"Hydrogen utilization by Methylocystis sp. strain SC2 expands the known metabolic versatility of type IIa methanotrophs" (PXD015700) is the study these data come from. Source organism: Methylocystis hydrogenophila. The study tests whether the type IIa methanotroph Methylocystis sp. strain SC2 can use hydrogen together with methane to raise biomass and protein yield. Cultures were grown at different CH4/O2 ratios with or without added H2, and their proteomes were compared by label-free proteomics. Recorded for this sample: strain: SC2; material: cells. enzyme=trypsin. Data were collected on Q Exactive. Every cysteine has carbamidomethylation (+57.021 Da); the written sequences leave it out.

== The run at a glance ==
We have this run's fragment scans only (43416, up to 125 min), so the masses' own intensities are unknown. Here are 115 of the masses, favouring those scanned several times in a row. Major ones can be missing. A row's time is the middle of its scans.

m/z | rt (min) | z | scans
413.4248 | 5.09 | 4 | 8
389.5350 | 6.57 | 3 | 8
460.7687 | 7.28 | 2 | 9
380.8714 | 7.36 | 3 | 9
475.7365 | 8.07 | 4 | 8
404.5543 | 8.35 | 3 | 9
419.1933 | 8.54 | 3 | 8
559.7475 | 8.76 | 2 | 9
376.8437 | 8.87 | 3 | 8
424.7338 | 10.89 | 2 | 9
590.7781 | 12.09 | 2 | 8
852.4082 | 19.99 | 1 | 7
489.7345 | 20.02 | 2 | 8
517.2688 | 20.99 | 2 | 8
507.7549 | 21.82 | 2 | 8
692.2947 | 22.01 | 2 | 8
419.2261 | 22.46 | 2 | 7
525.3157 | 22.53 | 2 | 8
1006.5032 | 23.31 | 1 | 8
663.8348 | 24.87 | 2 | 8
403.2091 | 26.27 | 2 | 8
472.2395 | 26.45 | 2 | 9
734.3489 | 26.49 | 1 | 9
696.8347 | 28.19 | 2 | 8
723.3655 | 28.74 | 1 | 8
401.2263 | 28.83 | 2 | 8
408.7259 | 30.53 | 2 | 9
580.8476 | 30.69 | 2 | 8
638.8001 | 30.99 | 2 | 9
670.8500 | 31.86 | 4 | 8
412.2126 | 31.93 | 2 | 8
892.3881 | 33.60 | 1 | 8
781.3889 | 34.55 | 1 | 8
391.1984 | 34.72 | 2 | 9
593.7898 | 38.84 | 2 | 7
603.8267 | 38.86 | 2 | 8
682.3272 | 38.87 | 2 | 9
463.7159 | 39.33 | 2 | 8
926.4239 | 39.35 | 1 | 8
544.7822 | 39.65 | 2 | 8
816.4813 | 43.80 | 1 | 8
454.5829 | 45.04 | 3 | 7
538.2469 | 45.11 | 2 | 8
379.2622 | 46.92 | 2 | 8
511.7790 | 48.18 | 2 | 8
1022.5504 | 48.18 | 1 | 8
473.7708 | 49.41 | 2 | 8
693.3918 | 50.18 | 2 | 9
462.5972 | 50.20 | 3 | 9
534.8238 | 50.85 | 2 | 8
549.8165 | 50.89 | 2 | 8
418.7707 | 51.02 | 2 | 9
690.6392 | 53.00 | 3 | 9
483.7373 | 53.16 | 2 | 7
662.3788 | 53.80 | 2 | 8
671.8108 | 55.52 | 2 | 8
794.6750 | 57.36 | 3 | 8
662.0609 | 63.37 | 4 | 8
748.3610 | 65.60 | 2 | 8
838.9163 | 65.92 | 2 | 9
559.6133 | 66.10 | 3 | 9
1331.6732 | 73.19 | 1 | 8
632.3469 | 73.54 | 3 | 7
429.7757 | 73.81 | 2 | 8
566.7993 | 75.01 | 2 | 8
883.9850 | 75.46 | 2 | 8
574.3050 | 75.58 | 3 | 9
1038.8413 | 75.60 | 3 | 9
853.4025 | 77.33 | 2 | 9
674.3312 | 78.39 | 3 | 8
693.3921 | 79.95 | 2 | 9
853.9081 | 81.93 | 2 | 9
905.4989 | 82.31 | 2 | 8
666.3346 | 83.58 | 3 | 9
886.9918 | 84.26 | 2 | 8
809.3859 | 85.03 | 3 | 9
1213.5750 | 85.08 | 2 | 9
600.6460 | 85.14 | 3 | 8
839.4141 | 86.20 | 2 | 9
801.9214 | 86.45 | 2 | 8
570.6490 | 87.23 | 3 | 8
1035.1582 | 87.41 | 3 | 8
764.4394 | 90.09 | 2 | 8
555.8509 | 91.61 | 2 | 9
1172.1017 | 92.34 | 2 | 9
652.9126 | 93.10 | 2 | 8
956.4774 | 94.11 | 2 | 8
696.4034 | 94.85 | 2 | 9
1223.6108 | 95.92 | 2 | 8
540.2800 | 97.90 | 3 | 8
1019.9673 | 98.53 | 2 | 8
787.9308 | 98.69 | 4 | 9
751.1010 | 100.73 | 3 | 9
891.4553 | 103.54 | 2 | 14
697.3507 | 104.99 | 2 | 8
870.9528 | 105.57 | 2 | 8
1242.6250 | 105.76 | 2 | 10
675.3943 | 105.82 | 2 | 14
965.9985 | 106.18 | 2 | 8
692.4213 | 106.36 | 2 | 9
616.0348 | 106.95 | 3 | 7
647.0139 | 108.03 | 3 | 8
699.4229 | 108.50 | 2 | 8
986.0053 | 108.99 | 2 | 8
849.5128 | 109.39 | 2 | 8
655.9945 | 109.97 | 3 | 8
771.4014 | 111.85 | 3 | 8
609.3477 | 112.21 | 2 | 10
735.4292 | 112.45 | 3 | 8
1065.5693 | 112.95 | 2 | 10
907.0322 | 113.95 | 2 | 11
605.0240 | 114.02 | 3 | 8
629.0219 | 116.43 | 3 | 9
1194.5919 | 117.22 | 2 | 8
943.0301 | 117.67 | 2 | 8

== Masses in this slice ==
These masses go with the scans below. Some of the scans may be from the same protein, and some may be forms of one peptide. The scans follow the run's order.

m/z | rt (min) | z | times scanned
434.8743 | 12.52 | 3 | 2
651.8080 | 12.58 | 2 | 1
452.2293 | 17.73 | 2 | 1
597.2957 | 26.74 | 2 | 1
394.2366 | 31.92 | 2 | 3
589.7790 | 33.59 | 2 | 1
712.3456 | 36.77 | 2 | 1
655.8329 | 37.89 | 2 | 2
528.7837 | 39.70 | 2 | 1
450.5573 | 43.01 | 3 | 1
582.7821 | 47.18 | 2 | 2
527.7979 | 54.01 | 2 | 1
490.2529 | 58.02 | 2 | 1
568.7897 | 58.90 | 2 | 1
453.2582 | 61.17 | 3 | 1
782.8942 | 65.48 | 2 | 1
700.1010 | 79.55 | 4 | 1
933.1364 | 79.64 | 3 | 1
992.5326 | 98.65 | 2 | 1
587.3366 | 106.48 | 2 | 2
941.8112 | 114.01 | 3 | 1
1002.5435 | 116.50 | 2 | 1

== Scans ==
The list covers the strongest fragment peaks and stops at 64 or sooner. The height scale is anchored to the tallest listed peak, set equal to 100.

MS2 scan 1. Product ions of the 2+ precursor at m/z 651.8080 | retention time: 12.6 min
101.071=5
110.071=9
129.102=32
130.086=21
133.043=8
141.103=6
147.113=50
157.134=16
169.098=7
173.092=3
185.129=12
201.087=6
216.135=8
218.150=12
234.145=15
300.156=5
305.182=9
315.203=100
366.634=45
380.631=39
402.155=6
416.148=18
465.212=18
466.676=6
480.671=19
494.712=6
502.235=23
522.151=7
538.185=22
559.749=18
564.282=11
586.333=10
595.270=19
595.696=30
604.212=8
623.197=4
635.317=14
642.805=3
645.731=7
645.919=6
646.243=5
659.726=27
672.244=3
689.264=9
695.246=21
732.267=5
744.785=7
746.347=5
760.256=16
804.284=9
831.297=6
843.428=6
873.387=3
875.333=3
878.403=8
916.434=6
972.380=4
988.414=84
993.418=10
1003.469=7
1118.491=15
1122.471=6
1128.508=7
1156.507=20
Candidates:
#1 LADCQERDPAK 99%
Peak assignments: y1 at 147.113 | y2 at 218.150 | y3 at 315.203 | y5 at 586.333 | y7 at 843.428 | y8 at 1003.469 | y8^2+ at 502.235 | y9 at 1118.491 | y9^2+ at 559.749 | y10^2+ at 595.270 | b2 at 185.129 | b3 at 300.156 | b7 at 873.387 | b8 at 988.414 | b8^2+ at 494.712 | b10 at 1156.507 | y1-H2O at 129.102 | y1-NH3 at 130.086 | a2 at 157.134 | a10 at 1128.508 | parent-H2O^2+ at 642.805 | internal PA-CO at 141.103 | internal PA at 169.098 | immonium Q at 101.071 | immonium C(cam) at 133.043

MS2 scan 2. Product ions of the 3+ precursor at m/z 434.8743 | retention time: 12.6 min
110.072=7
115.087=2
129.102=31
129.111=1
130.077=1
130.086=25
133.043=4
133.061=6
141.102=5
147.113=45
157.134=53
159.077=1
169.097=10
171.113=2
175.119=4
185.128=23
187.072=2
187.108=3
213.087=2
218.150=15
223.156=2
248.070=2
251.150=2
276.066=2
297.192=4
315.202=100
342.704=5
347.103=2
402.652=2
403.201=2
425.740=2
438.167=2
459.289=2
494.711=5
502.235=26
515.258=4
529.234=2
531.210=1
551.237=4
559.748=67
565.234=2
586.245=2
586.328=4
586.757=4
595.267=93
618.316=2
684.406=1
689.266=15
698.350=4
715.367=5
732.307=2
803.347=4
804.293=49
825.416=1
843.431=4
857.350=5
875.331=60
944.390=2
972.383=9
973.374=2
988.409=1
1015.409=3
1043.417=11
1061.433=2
Same neutral mass as scan 1, in a different charge state and at about the same time. Shared peaks include scan 1's y1, y2, y3, y5, y7, y8^2+, y9^2+ and y10^2+.
Candidates:
#1 LADCQERDPAK 99%
Peak assignments: y1 at 147.113 | y2 at 218.150 | y3 at 315.202 | y5 at 586.328 | y6 at 715.367 | y7 at 843.431 | y8^2+ at 502.235 | y9^2+ at 559.748 | y10^2+ at 595.267 | b2 at 185.128 | b8 at 988.409 | b8^2+ at 494.711 | y1-H2O at 129.102 | y1-NH3 at 130.086 | y3-H2O at 297.192 | y6-NH3 at 698.350 | y7-H2O at 825.416 | y9-NH3^2+ at 551.237 | y10-NH3^2+ at 586.757 | a2 at 157.134 | internal PA-CO at 141.102 | internal AD-CO at 159.077 | internal PA at 169.097 | internal AD at 187.072 | internal DP at 213.087 | internal DC-CO at 248.070 | internal DC at 276.066 | internal ADC at 347.103 | internal QERD at 529.234 | immonium C(cam) at 133.043

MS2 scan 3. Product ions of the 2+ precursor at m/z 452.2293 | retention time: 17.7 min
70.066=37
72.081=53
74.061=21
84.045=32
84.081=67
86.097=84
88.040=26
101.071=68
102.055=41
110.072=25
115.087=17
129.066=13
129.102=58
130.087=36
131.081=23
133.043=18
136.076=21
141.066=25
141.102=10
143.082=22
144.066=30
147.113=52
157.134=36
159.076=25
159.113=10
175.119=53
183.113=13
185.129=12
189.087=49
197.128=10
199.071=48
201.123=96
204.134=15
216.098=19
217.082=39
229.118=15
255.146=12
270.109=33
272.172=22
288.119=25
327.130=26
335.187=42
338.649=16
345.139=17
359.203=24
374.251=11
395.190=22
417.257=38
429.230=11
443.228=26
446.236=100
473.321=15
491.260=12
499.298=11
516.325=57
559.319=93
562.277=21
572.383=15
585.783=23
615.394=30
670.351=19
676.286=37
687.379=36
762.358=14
Candidates:
#1 DTQLSSPR 99%
Peak assignments: y1 at 175.119 | y2 at 272.172 | y3 at 359.203 | y4 at 446.236 | y5 at 559.319 | y6 at 687.379 | b2 at 217.082 | b3 at 345.139 | y2-NH3 at 255.146 | y6-NH3 at 670.351 | y6-H2O^2+ at 335.187 | b2-H2O at 199.071 | b3-H2O at 327.130 | a1 at 88.040 | a2 at 189.087 | parent-H2O^2+ at 443.228 | immonium P at 70.066 | immonium T at 74.061 | immonium Q-NH3 at 84.045 | immonium L/I at 86.097 | immonium Q at 101.071

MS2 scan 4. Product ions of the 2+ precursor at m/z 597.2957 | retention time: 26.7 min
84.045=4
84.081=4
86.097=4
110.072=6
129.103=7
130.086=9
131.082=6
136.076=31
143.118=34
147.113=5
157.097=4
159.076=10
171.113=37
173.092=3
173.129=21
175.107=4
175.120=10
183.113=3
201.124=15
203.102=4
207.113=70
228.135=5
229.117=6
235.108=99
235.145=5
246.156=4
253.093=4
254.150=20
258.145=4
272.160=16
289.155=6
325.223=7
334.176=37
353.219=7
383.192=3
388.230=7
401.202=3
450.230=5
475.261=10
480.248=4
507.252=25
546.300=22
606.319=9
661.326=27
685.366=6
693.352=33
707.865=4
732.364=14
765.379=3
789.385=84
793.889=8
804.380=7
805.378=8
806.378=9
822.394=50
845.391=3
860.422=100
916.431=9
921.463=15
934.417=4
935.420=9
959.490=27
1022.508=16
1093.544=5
Candidates:
#1 AYVAGADASAAAR 99%
Peak assignments: y1 at 175.120 | y2 at 246.156 | y4 at 388.230 | y5 at 475.261 | y6 at 546.300 | y7 at 661.326 | y8 at 732.364 | y9 at 789.385 | y10 at 860.422 | y11 at 959.490 | y11^2+ at 480.248 | b2 at 235.108 | b3 at 334.176 | a2 at 207.113 | internal AS-CO at 131.082 | internal VA-CO at 143.118 | internal AS at 159.076 | internal VA at 171.113 | internal VAG at 228.135 | immonium Y at 136.076

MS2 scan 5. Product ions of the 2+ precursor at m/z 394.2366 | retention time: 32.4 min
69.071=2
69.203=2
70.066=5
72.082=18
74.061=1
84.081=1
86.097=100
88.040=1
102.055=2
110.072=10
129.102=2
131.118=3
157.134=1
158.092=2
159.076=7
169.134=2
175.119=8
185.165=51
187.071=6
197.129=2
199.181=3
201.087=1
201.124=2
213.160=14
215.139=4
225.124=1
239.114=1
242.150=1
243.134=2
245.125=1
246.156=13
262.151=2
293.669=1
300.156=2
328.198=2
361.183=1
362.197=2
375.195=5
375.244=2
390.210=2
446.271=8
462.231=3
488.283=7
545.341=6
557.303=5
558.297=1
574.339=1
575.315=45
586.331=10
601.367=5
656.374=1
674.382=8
Candidates:
#1 IVLTDAR 90%
Peak assignments: y1 at 175.119 | y2 at 246.156 | y3 at 361.183 | y4 at 462.231 | y5 at 575.315 | y6 at 674.382 | b2 at 213.160 | y1-NH3 at 158.092 | y5-H2O at 557.303 | y6-H2O at 656.374 | a2 at 185.165 | internal DA-CO at 159.076 | internal DA at 187.071 | internal LT-H2O at 197.129 | internal LT at 215.139 | immonium V at 72.082 | immonium T at 74.061 | immonium L/I at 86.097 | immonium D at 88.040

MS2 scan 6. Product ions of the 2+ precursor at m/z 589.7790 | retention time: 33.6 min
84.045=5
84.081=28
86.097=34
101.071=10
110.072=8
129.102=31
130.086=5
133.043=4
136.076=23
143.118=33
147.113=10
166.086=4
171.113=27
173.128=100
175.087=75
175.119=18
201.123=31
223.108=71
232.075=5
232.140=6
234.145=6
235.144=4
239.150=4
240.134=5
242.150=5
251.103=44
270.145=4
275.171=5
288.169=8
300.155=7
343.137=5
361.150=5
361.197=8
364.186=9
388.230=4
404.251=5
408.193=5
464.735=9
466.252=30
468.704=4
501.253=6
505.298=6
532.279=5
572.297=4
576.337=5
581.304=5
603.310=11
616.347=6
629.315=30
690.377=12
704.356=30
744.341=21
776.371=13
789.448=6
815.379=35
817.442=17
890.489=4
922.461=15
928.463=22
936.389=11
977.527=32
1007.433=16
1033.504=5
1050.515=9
Candidates:
#1 SYLADYPHGR 90%
Peak assignments: y1 at 175.119 | y2 at 232.140 | y4 at 466.252 | y5 at 629.315 | y6 at 744.341 | y7 at 815.379 | y7^2+ at 408.193 | y8 at 928.463 | y8^2+ at 464.735 | b2 at 251.103 | b3 at 364.186 | a2 at 223.108 | internal LAD at 300.155 | immonium L/I at 86.097 | immonium H at 110.072 | immonium Y at 136.076

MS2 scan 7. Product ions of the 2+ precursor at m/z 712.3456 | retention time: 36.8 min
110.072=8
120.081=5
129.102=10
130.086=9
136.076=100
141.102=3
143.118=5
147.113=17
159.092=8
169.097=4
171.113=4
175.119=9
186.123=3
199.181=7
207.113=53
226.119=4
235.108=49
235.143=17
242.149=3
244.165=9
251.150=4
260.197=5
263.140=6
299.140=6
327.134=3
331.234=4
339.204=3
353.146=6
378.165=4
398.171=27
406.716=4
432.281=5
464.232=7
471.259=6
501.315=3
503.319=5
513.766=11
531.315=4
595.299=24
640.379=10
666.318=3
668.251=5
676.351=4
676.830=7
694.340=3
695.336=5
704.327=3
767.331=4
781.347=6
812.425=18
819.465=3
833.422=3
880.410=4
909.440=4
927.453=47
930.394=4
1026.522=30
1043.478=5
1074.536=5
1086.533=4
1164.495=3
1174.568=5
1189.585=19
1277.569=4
Candidates:
#1 AYYVDGDHATALK 99%
Peak assignments: y1 at 147.113 | y2 at 260.197 | y3 at 331.234 | y4 at 432.281 | y5 at 503.319 | y6 at 640.379 | y8 at 812.425 | y8^2+ at 406.716 | y9 at 927.453 | y9^2+ at 464.232 | y10 at 1026.522 | y10^2+ at 513.766 | y11 at 1189.585 | y11^2+ at 595.299 | y12^2+ at 676.830 | b2 at 235.108 | b3 at 398.171 | b11 at 1164.495 | b12 at 1277.569 | y1-H2O at 129.102 | y1-NH3 at 130.086 | y9-H2O at 909.440 | a2 at 207.113 | internal YV-CO at 235.143 | internal YV at 263.140 | internal YY-CO at 299.140 | internal YY at 327.134 | internal YVD at 378.165 | immonium H at 110.072 | immonium Y at 136.076

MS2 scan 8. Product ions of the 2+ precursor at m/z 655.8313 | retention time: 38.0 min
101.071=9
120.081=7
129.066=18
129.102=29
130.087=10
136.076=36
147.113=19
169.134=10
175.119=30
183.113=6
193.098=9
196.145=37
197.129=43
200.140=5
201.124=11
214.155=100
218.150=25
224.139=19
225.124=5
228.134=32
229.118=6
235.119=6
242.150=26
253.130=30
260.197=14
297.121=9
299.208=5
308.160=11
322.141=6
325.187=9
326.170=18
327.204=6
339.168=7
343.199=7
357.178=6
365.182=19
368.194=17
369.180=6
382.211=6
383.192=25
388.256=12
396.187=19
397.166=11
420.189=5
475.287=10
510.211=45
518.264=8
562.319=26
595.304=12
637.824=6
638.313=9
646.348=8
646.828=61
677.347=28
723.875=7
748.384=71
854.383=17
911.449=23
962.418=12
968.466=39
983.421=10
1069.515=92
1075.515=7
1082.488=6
Candidates:
#1 QITGYAESSGVAK 99%
Peak assignments: y1 at 147.113 | y2 at 218.150 | y7 at 677.347 | y8 at 748.384 | y9 at 911.449 | y10 at 968.466 | y11 at 1069.515 | b2 at 242.150 | b3 at 343.199 | y1-H2O at 129.102 | y1-NH3 at 130.087 | y2-H2O at 200.140 | y2-NH3 at 201.124 | y3-H2O at 299.208 | b2-H2O at 224.139 | b2-NH3 at 225.124 | b3-H2O at 325.187 | b3-NH3 at 326.170 | b4-H2O at 382.211 | b4-NH3 at 383.192 | b11-H2O at 1075.515 | a1 at 101.071 | a2 at 214.155 | parent-H2O^2+ at 646.828 | internal GVA at 228.134 | internal TGY at 322.141 | immonium Y at 136.076

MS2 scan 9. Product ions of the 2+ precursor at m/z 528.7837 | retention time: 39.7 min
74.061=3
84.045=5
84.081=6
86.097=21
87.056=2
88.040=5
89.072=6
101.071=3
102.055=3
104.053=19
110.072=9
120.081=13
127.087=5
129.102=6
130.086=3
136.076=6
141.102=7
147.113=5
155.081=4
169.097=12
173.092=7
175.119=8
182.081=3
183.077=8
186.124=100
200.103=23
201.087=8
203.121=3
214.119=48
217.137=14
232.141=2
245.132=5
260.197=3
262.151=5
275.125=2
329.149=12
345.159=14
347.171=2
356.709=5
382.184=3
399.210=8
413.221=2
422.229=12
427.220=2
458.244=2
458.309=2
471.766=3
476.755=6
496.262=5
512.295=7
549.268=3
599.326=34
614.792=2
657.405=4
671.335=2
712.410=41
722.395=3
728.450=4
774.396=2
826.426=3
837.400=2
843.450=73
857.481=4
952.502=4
Candidates:
#1 NVMLSLHSR 99%
Peak assignments: y1 at 175.119 | y2 at 262.151 | y3 at 399.210 | y4 at 512.295 | y5 at 599.326 | y6 at 712.410 | y6^2+ at 356.709 | y7 at 843.450 | y7^2+ at 422.229 | y8^2+ at 471.766 | b2 at 214.119 | b3 at 345.159 | b4 at 458.244 | y3-NH3 at 382.184 | y7-NH3 at 826.426 | y7-H2O^2+ at 413.221 | a1 at 87.056 | a2 at 186.124 | internal ML-CO at 217.137 | internal ML at 245.132 | immonium L/I at 86.097 | immonium M at 104.053 | immonium H at 110.072

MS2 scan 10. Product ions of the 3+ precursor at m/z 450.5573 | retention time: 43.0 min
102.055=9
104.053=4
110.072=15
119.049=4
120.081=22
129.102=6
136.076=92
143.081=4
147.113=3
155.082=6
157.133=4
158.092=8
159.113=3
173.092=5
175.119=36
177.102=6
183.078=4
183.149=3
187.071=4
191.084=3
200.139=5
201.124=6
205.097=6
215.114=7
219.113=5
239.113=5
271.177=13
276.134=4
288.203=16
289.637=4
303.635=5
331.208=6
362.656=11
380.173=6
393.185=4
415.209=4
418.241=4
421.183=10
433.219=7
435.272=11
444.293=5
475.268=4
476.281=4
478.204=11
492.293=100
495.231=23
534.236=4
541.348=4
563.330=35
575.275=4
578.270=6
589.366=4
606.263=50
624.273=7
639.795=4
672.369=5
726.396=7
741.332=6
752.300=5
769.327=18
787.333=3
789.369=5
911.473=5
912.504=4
Candidates:
#1 EATHGQYAGFLR 99%
Peak assignments: y1 at 175.119 | y2 at 288.203 | y3 at 435.272 | y4 at 492.293 | y5 at 563.330 | y6 at 726.396 | y8 at 911.473 | b6 at 624.273 | b7 at 787.333 | y1-NH3 at 158.092 | y2-NH3 at 271.177 | y3-NH3 at 418.241 | y4-NH3 at 475.268 | b2-H2O at 183.078 | b4-H2O at 421.183 | b5-H2O at 478.204 | b6-H2O at 606.263 | b6-H2O^2+ at 303.635 | b7-H2O at 769.327 | a1 at 102.055 | a2 at 173.092 | internal GF-CO at 177.102 | internal GF at 205.097 | internal TH at 239.113 | internal AGF at 276.134 | immonium H at 110.072 | immonium F at 120.081 | immonium Y at 136.076

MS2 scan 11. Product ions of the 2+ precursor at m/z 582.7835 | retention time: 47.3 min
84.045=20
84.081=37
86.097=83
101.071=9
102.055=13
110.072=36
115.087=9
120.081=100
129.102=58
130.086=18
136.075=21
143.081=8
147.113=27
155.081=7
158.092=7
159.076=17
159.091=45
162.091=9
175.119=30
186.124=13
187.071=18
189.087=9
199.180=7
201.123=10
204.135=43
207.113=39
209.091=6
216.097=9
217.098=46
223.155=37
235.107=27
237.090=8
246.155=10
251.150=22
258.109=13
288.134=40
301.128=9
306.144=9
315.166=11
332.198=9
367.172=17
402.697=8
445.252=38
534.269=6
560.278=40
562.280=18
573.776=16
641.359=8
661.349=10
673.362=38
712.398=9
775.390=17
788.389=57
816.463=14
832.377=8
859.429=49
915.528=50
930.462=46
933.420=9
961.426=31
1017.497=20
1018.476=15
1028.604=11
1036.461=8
Candidates:
#1 FSAADLDAQAR 99%
Peak assignments: y1 at 175.119 | y2 at 246.155 | y4 at 445.252 | y5 at 560.278 | y6 at 673.362 | y7 at 788.389 | y8 at 859.429 | y9 at 930.462 | y10 at 1017.497 | b2 at 235.107 | b3 at 306.144 | y1-NH3 at 158.092 | b2-H2O at 217.098 | b3-H2O at 288.134 | a2 at 207.113 | parent-H2O^2+ at 573.776 | internal AA-CO at 115.087 | internal AA at 143.081 | internal SA at 159.076 | internal AD at 187.071 | internal AAD at 258.109 | immonium Q-NH3 at 84.045 | immonium L/I at 86.097 | immonium Q at 101.071 | immonium F at 120.081

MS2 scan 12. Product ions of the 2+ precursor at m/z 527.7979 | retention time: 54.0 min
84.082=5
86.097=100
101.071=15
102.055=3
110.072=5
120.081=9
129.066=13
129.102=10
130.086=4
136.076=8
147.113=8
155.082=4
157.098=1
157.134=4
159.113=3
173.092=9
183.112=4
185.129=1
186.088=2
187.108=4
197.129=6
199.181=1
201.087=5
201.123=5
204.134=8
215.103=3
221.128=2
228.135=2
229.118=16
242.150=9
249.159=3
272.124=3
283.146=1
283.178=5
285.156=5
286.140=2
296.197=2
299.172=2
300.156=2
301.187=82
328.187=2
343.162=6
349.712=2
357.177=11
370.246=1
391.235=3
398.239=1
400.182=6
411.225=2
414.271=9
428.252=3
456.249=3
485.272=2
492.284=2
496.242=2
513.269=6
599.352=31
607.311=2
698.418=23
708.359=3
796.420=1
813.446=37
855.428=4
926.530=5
Candidates:
#1 GALDVANLPGK 99%
Peak assignments: y1 at 147.113 | y2 at 204.134 | y3 at 301.187 | y4 at 414.271 | y6 at 599.352 | y7 at 698.418 | y7^2+ at 349.712 | y8 at 813.446 | y9 at 926.530 | b2 at 129.066 | b3 at 242.150 | b4 at 357.177 | b5 at 456.249 | y1-H2O at 129.102 | y1-NH3 at 130.086 | y2-NH3 at 187.108 | y3-H2O at 283.178 | y8-NH3 at 796.420 | a2 at 101.071 | a5 at 428.252 | internal PG at 155.082 | internal AL-CO at 157.134 | internal AL at 185.129 | internal AN at 186.088 | internal LD-CO at 201.123 | internal DV at 215.103 | internal NL at 228.135 | internal LD at 229.118 | internal VAN at 285.156 | internal DVA at 286.140 | internal ANL at 299.172 | internal ALD at 300.156 | internal LDV at 328.187 | internal VANL at 398.239 | internal DVAN at 400.182 | immonium K-NH3 at 84.082 | immonium L/I at 86.097
Apparently also in the isolation window: AEFTDTPFK, 2+, precursor 528.26. Ions: b2 at 201.087 | y3 at 391.235 | y4 at 492.284 | y5 at 607.311 | y6 at 708.359 | y7 at 855.428

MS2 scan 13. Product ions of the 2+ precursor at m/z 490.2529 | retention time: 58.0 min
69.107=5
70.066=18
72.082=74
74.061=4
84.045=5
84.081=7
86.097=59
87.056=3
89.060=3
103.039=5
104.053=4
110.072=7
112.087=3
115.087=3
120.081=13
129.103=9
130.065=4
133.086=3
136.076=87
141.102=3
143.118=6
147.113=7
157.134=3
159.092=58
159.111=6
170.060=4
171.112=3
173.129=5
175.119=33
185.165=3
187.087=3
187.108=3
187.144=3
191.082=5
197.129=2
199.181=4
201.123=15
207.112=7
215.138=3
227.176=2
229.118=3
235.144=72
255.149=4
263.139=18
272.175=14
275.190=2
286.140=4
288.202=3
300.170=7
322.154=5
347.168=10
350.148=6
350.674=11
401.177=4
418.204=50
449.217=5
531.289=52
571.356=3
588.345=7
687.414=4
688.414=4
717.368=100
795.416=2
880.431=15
Candidates:
#1 VYWLAGDR 99%
Peak assignments: y1 at 175.119 | y3 at 347.168 | y4 at 418.204 | y5 at 531.289 | y6 at 717.368 | y7 at 880.431 | b2 at 263.139 | b3 at 449.217 | y4-NH3 at 401.177 | y6-NH3^2+ at 350.674 | a2 at 235.144 | internal WL-CO at 272.175 | internal WL at 300.170 | internal YW-CO at 322.154 | internal YW at 350.148 | immonium V at 72.082 | immonium L/I at 86.097 | immonium R-NH3 at 112.087 | immonium Y at 136.076 | immonium W at 159.092

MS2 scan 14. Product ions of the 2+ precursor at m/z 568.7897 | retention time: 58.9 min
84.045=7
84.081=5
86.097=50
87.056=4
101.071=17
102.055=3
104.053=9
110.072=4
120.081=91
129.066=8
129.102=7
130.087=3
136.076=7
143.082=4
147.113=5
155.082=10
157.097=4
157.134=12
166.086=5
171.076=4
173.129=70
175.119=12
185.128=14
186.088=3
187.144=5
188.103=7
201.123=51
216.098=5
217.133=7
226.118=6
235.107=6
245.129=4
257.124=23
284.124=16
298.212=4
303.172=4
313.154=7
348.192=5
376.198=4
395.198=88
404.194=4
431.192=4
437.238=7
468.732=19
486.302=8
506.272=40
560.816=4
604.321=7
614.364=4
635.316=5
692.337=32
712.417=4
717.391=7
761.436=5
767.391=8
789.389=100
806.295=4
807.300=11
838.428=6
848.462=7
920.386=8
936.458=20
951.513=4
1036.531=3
Candidates:
#1 SIFPGEPYAR 99%
Peak assignments: y1 at 175.119 | y4 at 506.272 | y5 at 635.316 | y6 at 692.337 | y7 at 789.389 | y7^2+ at 395.198 | y8 at 936.458 | y8^2+ at 468.732 | b2 at 201.123 | b3 at 348.192 | a2 at 173.129 | internal PG at 155.082 | internal FP-CO at 217.133 | internal YA at 235.107 | internal FP at 245.129 | internal PGE at 284.124 | internal FPGE at 431.192 | immonium E-H2O at 84.045 | immonium L/I at 86.097 | immonium E at 102.055 | immonium F at 120.081 | immonium Y at 136.076

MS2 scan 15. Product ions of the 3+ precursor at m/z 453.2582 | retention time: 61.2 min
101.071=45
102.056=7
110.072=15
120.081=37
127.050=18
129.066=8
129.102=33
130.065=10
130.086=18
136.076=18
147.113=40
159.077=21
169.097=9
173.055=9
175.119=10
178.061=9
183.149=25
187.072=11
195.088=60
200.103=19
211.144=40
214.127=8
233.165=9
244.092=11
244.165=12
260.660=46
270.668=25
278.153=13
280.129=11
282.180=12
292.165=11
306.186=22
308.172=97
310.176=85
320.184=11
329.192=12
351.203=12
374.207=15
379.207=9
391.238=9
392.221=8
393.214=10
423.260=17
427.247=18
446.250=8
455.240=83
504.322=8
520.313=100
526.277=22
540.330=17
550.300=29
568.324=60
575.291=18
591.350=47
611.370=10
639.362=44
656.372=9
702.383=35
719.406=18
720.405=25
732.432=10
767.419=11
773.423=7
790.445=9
Candidates:
#1 GHIFIAQAPLYK 99%
Peak assignments: y1 at 147.113 | y2 at 310.176 | y3 at 423.260 | y4 at 520.313 | y4^2+ at 260.660 | y5 at 591.350 | y6 at 719.406 | y7 at 790.445 | b2 at 195.088 | b3 at 308.172 | b4 at 455.240 | b5 at 568.324 | b6 at 639.362 | b6^2+ at 320.184 | b7 at 767.419 | y1-H2O at 129.102 | y1-NH3 at 130.086 | y2-H2O at 292.165 | y6-NH3 at 702.383 | y7-NH3 at 773.423 | a4 at 427.247 | a5 at 540.330 | a6 at 611.370 | internal AP at 169.097 | internal PL-CO at 183.149 | internal AQ at 200.103 | internal PL at 211.144 | internal APL at 282.180 | internal PLY at 374.207 | immonium Q at 101.071 | immonium H at 110.072 | immonium F at 120.081 | immonium Y at 136.076

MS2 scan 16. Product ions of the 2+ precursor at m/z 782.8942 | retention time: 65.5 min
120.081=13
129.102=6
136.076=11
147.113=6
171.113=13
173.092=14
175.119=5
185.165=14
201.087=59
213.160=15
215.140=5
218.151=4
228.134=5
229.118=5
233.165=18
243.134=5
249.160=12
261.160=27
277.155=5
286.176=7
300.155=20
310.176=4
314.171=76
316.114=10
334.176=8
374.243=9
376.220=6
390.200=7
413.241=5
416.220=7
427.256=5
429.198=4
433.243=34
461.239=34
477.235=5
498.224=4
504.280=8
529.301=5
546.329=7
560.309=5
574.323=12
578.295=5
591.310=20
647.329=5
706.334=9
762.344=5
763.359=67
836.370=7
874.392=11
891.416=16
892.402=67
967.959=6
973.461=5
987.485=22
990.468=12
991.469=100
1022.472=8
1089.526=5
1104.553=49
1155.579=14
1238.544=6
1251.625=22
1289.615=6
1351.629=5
Candidates:
#1 AELFIVEGDSAGGTAK 99%
Peak assignments: y1 at 147.113 | y2 at 218.151 | y4 at 376.220 | y5 at 433.243 | y6 at 504.280 | y7 at 591.310 | y8 at 706.334 | y9 at 763.359 | y10 at 892.402 | y11 at 991.469 | y12 at 1104.553 | y13 at 1251.625 | b2 at 201.087 | b3 at 314.171 | b4 at 461.239 | b5 at 574.323 | y1-H2O at 129.102 | y5-NH3 at 416.220 | y10-H2O at 874.392 | y11-H2O at 973.461 | a2 at 173.092 | a3 at 286.176 | a5 at 546.329 | internal IV-CO at 185.165 | internal IV at 213.160 | internal EL-CO at 215.140 | internal VE at 229.118 | internal LF-CO at 233.165 | internal EL at 243.134 | internal LF at 261.160 | internal LFI at 374.243 | internal ELF at 390.200 | immonium F at 120.081

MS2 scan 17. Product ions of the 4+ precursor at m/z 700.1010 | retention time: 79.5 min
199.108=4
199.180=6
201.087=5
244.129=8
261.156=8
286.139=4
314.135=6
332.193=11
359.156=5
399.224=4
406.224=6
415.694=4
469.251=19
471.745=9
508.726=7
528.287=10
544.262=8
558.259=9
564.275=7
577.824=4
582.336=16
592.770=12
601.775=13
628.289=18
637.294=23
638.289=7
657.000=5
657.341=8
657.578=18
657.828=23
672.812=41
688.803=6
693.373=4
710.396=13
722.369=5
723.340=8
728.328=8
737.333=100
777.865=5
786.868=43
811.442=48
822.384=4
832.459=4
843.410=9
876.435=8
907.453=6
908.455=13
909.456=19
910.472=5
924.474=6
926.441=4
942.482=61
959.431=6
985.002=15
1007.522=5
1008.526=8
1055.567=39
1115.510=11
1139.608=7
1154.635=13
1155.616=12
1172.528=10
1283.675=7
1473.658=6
Candidates:
#1 GIPTDIHHEEGVSAAEVIMTQLHAGGK 90%
Peak assignments: y3 at 261.156 | y4 at 332.193 | y5 at 469.251 | y6 at 582.336 | y7 at 710.396 | y8 at 811.442 | y8^2+ at 406.224 | y9 at 942.482 | y9^2+ at 471.745 | y10 at 1055.567 | y10^2+ at 528.287 | y11 at 1154.635 | y11^2+ at 577.824 | y12 at 1283.675 | y25^3+ at 876.435 | y25^4+ at 657.578 | b16^2+ at 822.384 | y3-NH3 at 244.129 | y7-NH3 at 693.373 | y9-H2O at 924.474 | internal EGV at 286.139 | internal PTD at 314.135 | internal SAAE at 359.156 | internal PTDIH at 564.275 | y25^4+ isotope at 657.828

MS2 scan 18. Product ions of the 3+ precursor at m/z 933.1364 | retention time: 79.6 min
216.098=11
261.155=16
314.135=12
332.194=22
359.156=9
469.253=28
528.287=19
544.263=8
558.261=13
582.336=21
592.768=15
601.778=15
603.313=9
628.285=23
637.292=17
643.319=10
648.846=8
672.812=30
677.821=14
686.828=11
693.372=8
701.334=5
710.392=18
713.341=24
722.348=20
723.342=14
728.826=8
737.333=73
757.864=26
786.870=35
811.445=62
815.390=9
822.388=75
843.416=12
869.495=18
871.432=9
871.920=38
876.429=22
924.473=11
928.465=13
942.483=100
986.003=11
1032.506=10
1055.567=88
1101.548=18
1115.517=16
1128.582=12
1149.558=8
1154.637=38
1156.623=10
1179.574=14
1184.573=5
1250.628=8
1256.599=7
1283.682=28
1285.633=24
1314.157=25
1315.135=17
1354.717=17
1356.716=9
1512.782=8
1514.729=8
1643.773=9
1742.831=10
The same neutral mass as scan 17, in a different charge state and at about the same time. The peaks in common include scan 17's y6, y7, y8, y9, y10, y10^2+, y11 and y12.
Candidates:
#1 GIPTDIHHEEGVSAAEVIMTQLHAGGK 99%
Peak assignments: y3 at 261.155 | y4 at 332.194 | y5 at 469.253 | y6 at 582.336 | y7 at 710.392 | y8 at 811.445 | y9 at 942.483 | y10 at 1055.567 | y10^2+ at 528.287 | y11 at 1154.637 | y12 at 1283.682 | y13 at 1354.717 | y15 at 1512.782 | y20^2+ at 1032.506 | y25^2+ at 1314.157 | b8 at 871.432 | b12 at 1285.633 | b12^2+ at 643.319 | b13^2+ at 686.828 | b14^2+ at 722.348 | b15 at 1514.729 | b15^2+ at 757.864 | b16 at 1643.773 | b16^2+ at 822.388 | b17 at 1742.831 | b17^2+ at 871.920 | b18^2+ at 928.465 | y7-NH3 at 693.372 | y9-H2O at 924.473 | b13-H2O^2+ at 677.821 | b14-H2O^2+ at 713.341 | internal PTD at 314.135 | internal SAAE at 359.156 | internal PTDIHH at 701.334

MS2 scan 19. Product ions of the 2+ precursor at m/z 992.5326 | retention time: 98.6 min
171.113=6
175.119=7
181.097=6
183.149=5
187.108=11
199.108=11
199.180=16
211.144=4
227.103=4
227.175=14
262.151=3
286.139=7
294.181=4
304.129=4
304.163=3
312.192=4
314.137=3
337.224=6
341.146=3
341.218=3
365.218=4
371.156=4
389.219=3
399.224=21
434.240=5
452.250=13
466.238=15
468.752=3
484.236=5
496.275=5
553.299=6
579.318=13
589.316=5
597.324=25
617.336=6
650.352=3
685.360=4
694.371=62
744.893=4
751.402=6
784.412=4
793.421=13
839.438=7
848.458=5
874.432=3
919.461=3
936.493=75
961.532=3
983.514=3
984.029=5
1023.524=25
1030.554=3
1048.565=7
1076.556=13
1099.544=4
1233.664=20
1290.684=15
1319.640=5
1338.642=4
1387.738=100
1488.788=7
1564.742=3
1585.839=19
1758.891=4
Candidates:
#1 LLGDPTPGPLSPPYLGFSR 99%
Peak assignments: y1 at 175.119 | y2 at 262.151 | y4 at 466.238 | y5 at 579.318 | y7 at 839.438 | y8 at 936.493 | y9 at 1023.524 | y11 at 1233.664 | y11^2+ at 617.336 | y12 at 1290.684 | y13 at 1387.738 | y14 at 1488.788 | y14^2+ at 744.893 | y15 at 1585.839 | y15^2+ at 793.421 | b2 at 227.175 | b4 at 399.224 | b5 at 496.275 | b6 at 597.324 | b7 at 694.371 | b8 at 751.402 | b9 at 848.458 | b10 at 961.532 | b11 at 1048.565 | y8-NH3 at 919.461 | y13-H2O^2+ at 685.360 | y15-H2O^2+ at 784.412 | b11-H2O at 1030.554 | a2 at 199.180 | internal LG at 171.113 | internal PT-H2O at 181.097 | internal PL-CO at 183.149 | internal PT at 199.108 | internal PL at 211.144 | internal LGD at 286.139 | internal DPT at 314.137 | internal PGPL at 365.218 | internal GDPT at 371.156 | internal PGPLS at 452.250

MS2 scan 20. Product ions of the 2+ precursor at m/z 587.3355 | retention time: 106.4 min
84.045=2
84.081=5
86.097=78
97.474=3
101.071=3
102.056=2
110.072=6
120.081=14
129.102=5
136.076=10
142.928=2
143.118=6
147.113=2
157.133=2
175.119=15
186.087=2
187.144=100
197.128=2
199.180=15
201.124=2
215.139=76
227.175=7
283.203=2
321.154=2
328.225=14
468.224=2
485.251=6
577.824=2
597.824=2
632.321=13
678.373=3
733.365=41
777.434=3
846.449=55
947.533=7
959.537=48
Candidates:
#1 TLILTFFYR 99%
Peak assignments: y1 at 175.119 | y3 at 485.251 | y4 at 632.321 | y5 at 733.365 | y6 at 846.449 | y7 at 959.537 | b2 at 215.139 | b3 at 328.225 | y2-NH3 at 321.154 | y3-NH3 at 468.224 | b2-H2O at 197.128 | a2 at 187.144 | internal LI-CO at 199.180 | internal LI at 227.175 | immonium L/I at 86.097 | immonium F at 120.081 | immonium Y at 136.076

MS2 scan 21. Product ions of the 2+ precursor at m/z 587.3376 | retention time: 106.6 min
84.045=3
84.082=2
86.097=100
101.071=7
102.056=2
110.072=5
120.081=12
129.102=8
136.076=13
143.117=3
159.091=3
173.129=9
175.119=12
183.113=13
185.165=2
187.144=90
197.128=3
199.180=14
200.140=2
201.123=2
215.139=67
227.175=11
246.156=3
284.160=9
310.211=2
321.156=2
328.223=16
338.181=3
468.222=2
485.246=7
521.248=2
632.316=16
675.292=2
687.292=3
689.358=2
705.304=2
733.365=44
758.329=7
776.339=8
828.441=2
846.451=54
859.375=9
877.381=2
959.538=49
Same precursor as scan 20 and at about the same time. Shared peaks include that scan's b2, b3, y1, y3, y4, y5, y6 and y7.
Candidates:
#1 TLILTFFYR 99%
Peak assignments: y1 at 175.119 | y2 at 338.181 | y3 at 485.246 | y4 at 632.316 | y5 at 733.365 | y6 at 846.451 | y7 at 959.538 | b2 at 215.139 | b3 at 328.223 | y2-NH3 at 321.156 | y3-NH3 at 468.222 | y6-H2O at 828.441 | b2-H2O at 197.128 | b3-H2O at 310.211 | a2 at 187.144 | internal LI-CO at 199.180 | internal LI at 227.175 | immonium L/I at 86.097 | immonium F at 120.081 | immonium Y at 136.076

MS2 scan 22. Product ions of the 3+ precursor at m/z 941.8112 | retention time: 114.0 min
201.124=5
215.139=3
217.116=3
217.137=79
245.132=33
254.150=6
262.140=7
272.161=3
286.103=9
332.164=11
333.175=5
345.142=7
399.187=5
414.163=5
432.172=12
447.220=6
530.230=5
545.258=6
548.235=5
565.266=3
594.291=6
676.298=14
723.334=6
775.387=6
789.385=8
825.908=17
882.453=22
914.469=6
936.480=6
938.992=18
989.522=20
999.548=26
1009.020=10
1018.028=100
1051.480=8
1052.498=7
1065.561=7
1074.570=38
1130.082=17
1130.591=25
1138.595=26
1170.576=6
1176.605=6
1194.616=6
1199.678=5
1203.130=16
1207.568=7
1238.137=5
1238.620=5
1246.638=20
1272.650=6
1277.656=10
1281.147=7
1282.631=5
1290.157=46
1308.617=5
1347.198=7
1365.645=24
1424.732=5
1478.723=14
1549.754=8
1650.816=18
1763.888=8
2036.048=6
Candidates:
#1 MLSSEQIGTLITALGTGVGRDEFNADK 99%
Peak assignments: y2 at 262.140 | y3 at 333.175 | y4 at 447.220 | y5 at 594.291 | y6 at 723.334 | y9 at 1051.480 | y11 at 1207.568 | y12 at 1308.617 | y13 at 1365.645 | y14 at 1478.723 | y15 at 1549.754 | y15^2+ at 775.387 | y16 at 1650.816 | y16^2+ at 825.908 | y17 at 1763.888 | y17^2+ at 882.453 | y18^2+ at 938.992 | y19^2+ at 989.522 | y20^2+ at 1018.028 | y21^2+ at 1074.570 | y22^2+ at 1138.595 | y23^2+ at 1203.130 | y24^2+ at 1246.638 | y25^2+ at 1290.157 | b2 at 245.132 | b3 at 332.164 | b5 at 548.235 | b6 at 676.298 | b7 at 789.385 | y20-H2O^2+ at 1009.020 | y21-H2O^2+ at 1065.561 | y22-NH3^2+ at 1130.082 | y23-NH3^2+ at 1194.616 | y24-NH3^2+ at 1238.137 | y25-H2O^2+ at 1281.147 | b5-H2O at 530.230 | b25-H2O^2+ at 1272.650 | a2 at 217.137 | internal LS at 201.124 | internal TL at 215.139 | internal IGT-H2O at 254.150 | internal IGT at 272.161 | internal SEQ at 345.142 | internal SSEQ at 432.172 | y22-NH3^2+ isotope at 1130.591

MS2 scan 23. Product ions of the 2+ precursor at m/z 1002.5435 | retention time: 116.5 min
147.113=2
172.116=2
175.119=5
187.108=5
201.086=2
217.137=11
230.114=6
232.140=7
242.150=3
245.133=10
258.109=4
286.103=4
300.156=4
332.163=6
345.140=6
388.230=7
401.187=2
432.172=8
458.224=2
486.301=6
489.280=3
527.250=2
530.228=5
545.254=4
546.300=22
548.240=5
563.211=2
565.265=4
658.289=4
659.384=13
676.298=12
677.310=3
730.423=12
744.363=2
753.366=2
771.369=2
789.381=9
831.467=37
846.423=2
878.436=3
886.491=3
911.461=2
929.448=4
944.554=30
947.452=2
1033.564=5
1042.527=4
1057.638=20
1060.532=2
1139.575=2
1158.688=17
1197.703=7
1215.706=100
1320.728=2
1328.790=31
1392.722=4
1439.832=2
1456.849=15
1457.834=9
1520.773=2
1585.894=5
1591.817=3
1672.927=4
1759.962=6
Compared with scan 22, this peptide measures about 819.34 Da lighter. Shared peaks include scan 22's b2, b3, b5, b6 and b7. Moved by the same mass: scan 22's y9 to 232.140 (y2 here), y11 to 388.230 (y4 here), y12 to 489.280 (y5 here), y13 to 546.300 (y6 here), y14 to 659.384 (y7 here).
Candidates:
#1 MLSSEQIGTLITALGTGVGR 99%
Peak assignments: y1 at 175.119 | y2 at 232.140 | y4 at 388.230 | y5 at 489.280 | y6 at 546.300 | y7 at 659.384 | y8 at 730.423 | y9 at 831.467 | y10 at 944.554 | y11 at 1057.638 | y12 at 1158.688 | y13 at 1215.706 | y14 at 1328.790 | y15 at 1456.849 | y16 at 1585.894 | y17 at 1672.927 | y18 at 1759.962 | b2 at 245.133 | b3 at 332.163 | b5 at 548.240 | b6 at 676.298 | b7 at 789.381 | b9 at 947.452 | b10 at 1060.532 | y13-H2O at 1197.703 | y15-NH3 at 1439.832 | b4-H2O at 401.187 | b5-H2O at 530.228 | b6-H2O at 658.289 | b7-H2O at 771.369 | b9-H2O at 929.448 | b10-H2O at 1042.527 | a2 at 217.137 | internal EQ-CO at 230.114 | internal QI at 242.150 | internal EQ at 258.109 | internal SEQ at 345.140 | internal SSEQ at 432.172 | internal SEQI at 458.224

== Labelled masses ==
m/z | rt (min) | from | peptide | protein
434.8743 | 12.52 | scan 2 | LADCQERDPAK | gyrB
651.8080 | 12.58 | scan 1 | LADCQERDPAK | gyrB
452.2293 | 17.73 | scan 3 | DTQLSSPR | Outer membrane assembly lipoprotein YfiO (A0A3G8M7Z8)
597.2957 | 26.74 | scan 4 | AYVAGADASAAAR | Outer membrane assembly lipoprotein YfiO (A0A3G8M7Z8)
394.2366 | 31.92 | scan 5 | IVLTDAR | gyrB
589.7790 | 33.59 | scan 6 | SYLADYPHGR | Outer membrane assembly lipoprotein YfiO (A0A3G8M7Z8)
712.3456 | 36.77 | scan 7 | AYYVDGDHATALK | a variant or close relative of Outer membrane assembly lipoprotein YfiO (A0A3G8M7Z8)
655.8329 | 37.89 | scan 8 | QITGYAESSGVAK | gyrB
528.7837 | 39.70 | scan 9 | NVMLSLHSR | gyrB
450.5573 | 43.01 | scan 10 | EATHGQYAGFLR | Outer membrane assembly lipoprotein YfiO (A0A3G8M7Z8)
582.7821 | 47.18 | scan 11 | FSAADLDAQAR | Outer membrane assembly lipoprotein YfiO (A0A3G8M7Z8)
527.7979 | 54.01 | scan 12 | GALDVANLPGK | gyrB
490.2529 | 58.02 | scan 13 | VYWLAGDR | Outer membrane assembly lipoprotein YfiO (A0A3G8M7Z8)
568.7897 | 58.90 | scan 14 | SIFPGEPYAR | Outer membrane assembly lipoprotein YfiO (A0A3G8M7Z8)
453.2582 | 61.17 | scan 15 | GHIFIAQAPLYK | gyrB
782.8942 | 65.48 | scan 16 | AELFIVEGDSAGGTAK | gyrB
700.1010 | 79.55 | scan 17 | GIPTDIHHEEGVSAAEVIMTQLHAGGK | gyrB
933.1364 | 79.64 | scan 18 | GIPTDIHHEEGVSAAEVIMTQLHAGGK | gyrB
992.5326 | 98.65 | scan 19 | LLGDPTPGPLSPPYLGFSR | Outer membrane assembly lipoprotein YfiO (A0A3G8M7Z8)
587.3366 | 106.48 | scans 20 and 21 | TLILTFFYR | gyrB
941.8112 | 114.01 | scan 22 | MLSSEQIGTLITALGTGVGRDEFNADK | a variant or close relative of gyrB
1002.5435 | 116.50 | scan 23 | MLSSEQIGTLITALGTGVGR | a variant or close relative of gyrB

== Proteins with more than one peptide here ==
- Scans 1, 2, 5, 8, 9, 12, 15, 16, 17, 18, 20, 21, 22 and 23: 11 peptides of DNA gyrase subunit B (gyrB, A0ABX6EFU8, Methylocystis rosea) or of its close relatives.
- Scans 3, 4, 6, 7, 10, 11, 13, 14 and 19: 9 peptides of Outer membrane assembly lipoprotein YfiO (EHO51_12180, A0A3G8M7Z8, Methylocystis rosea) or of its close relatives.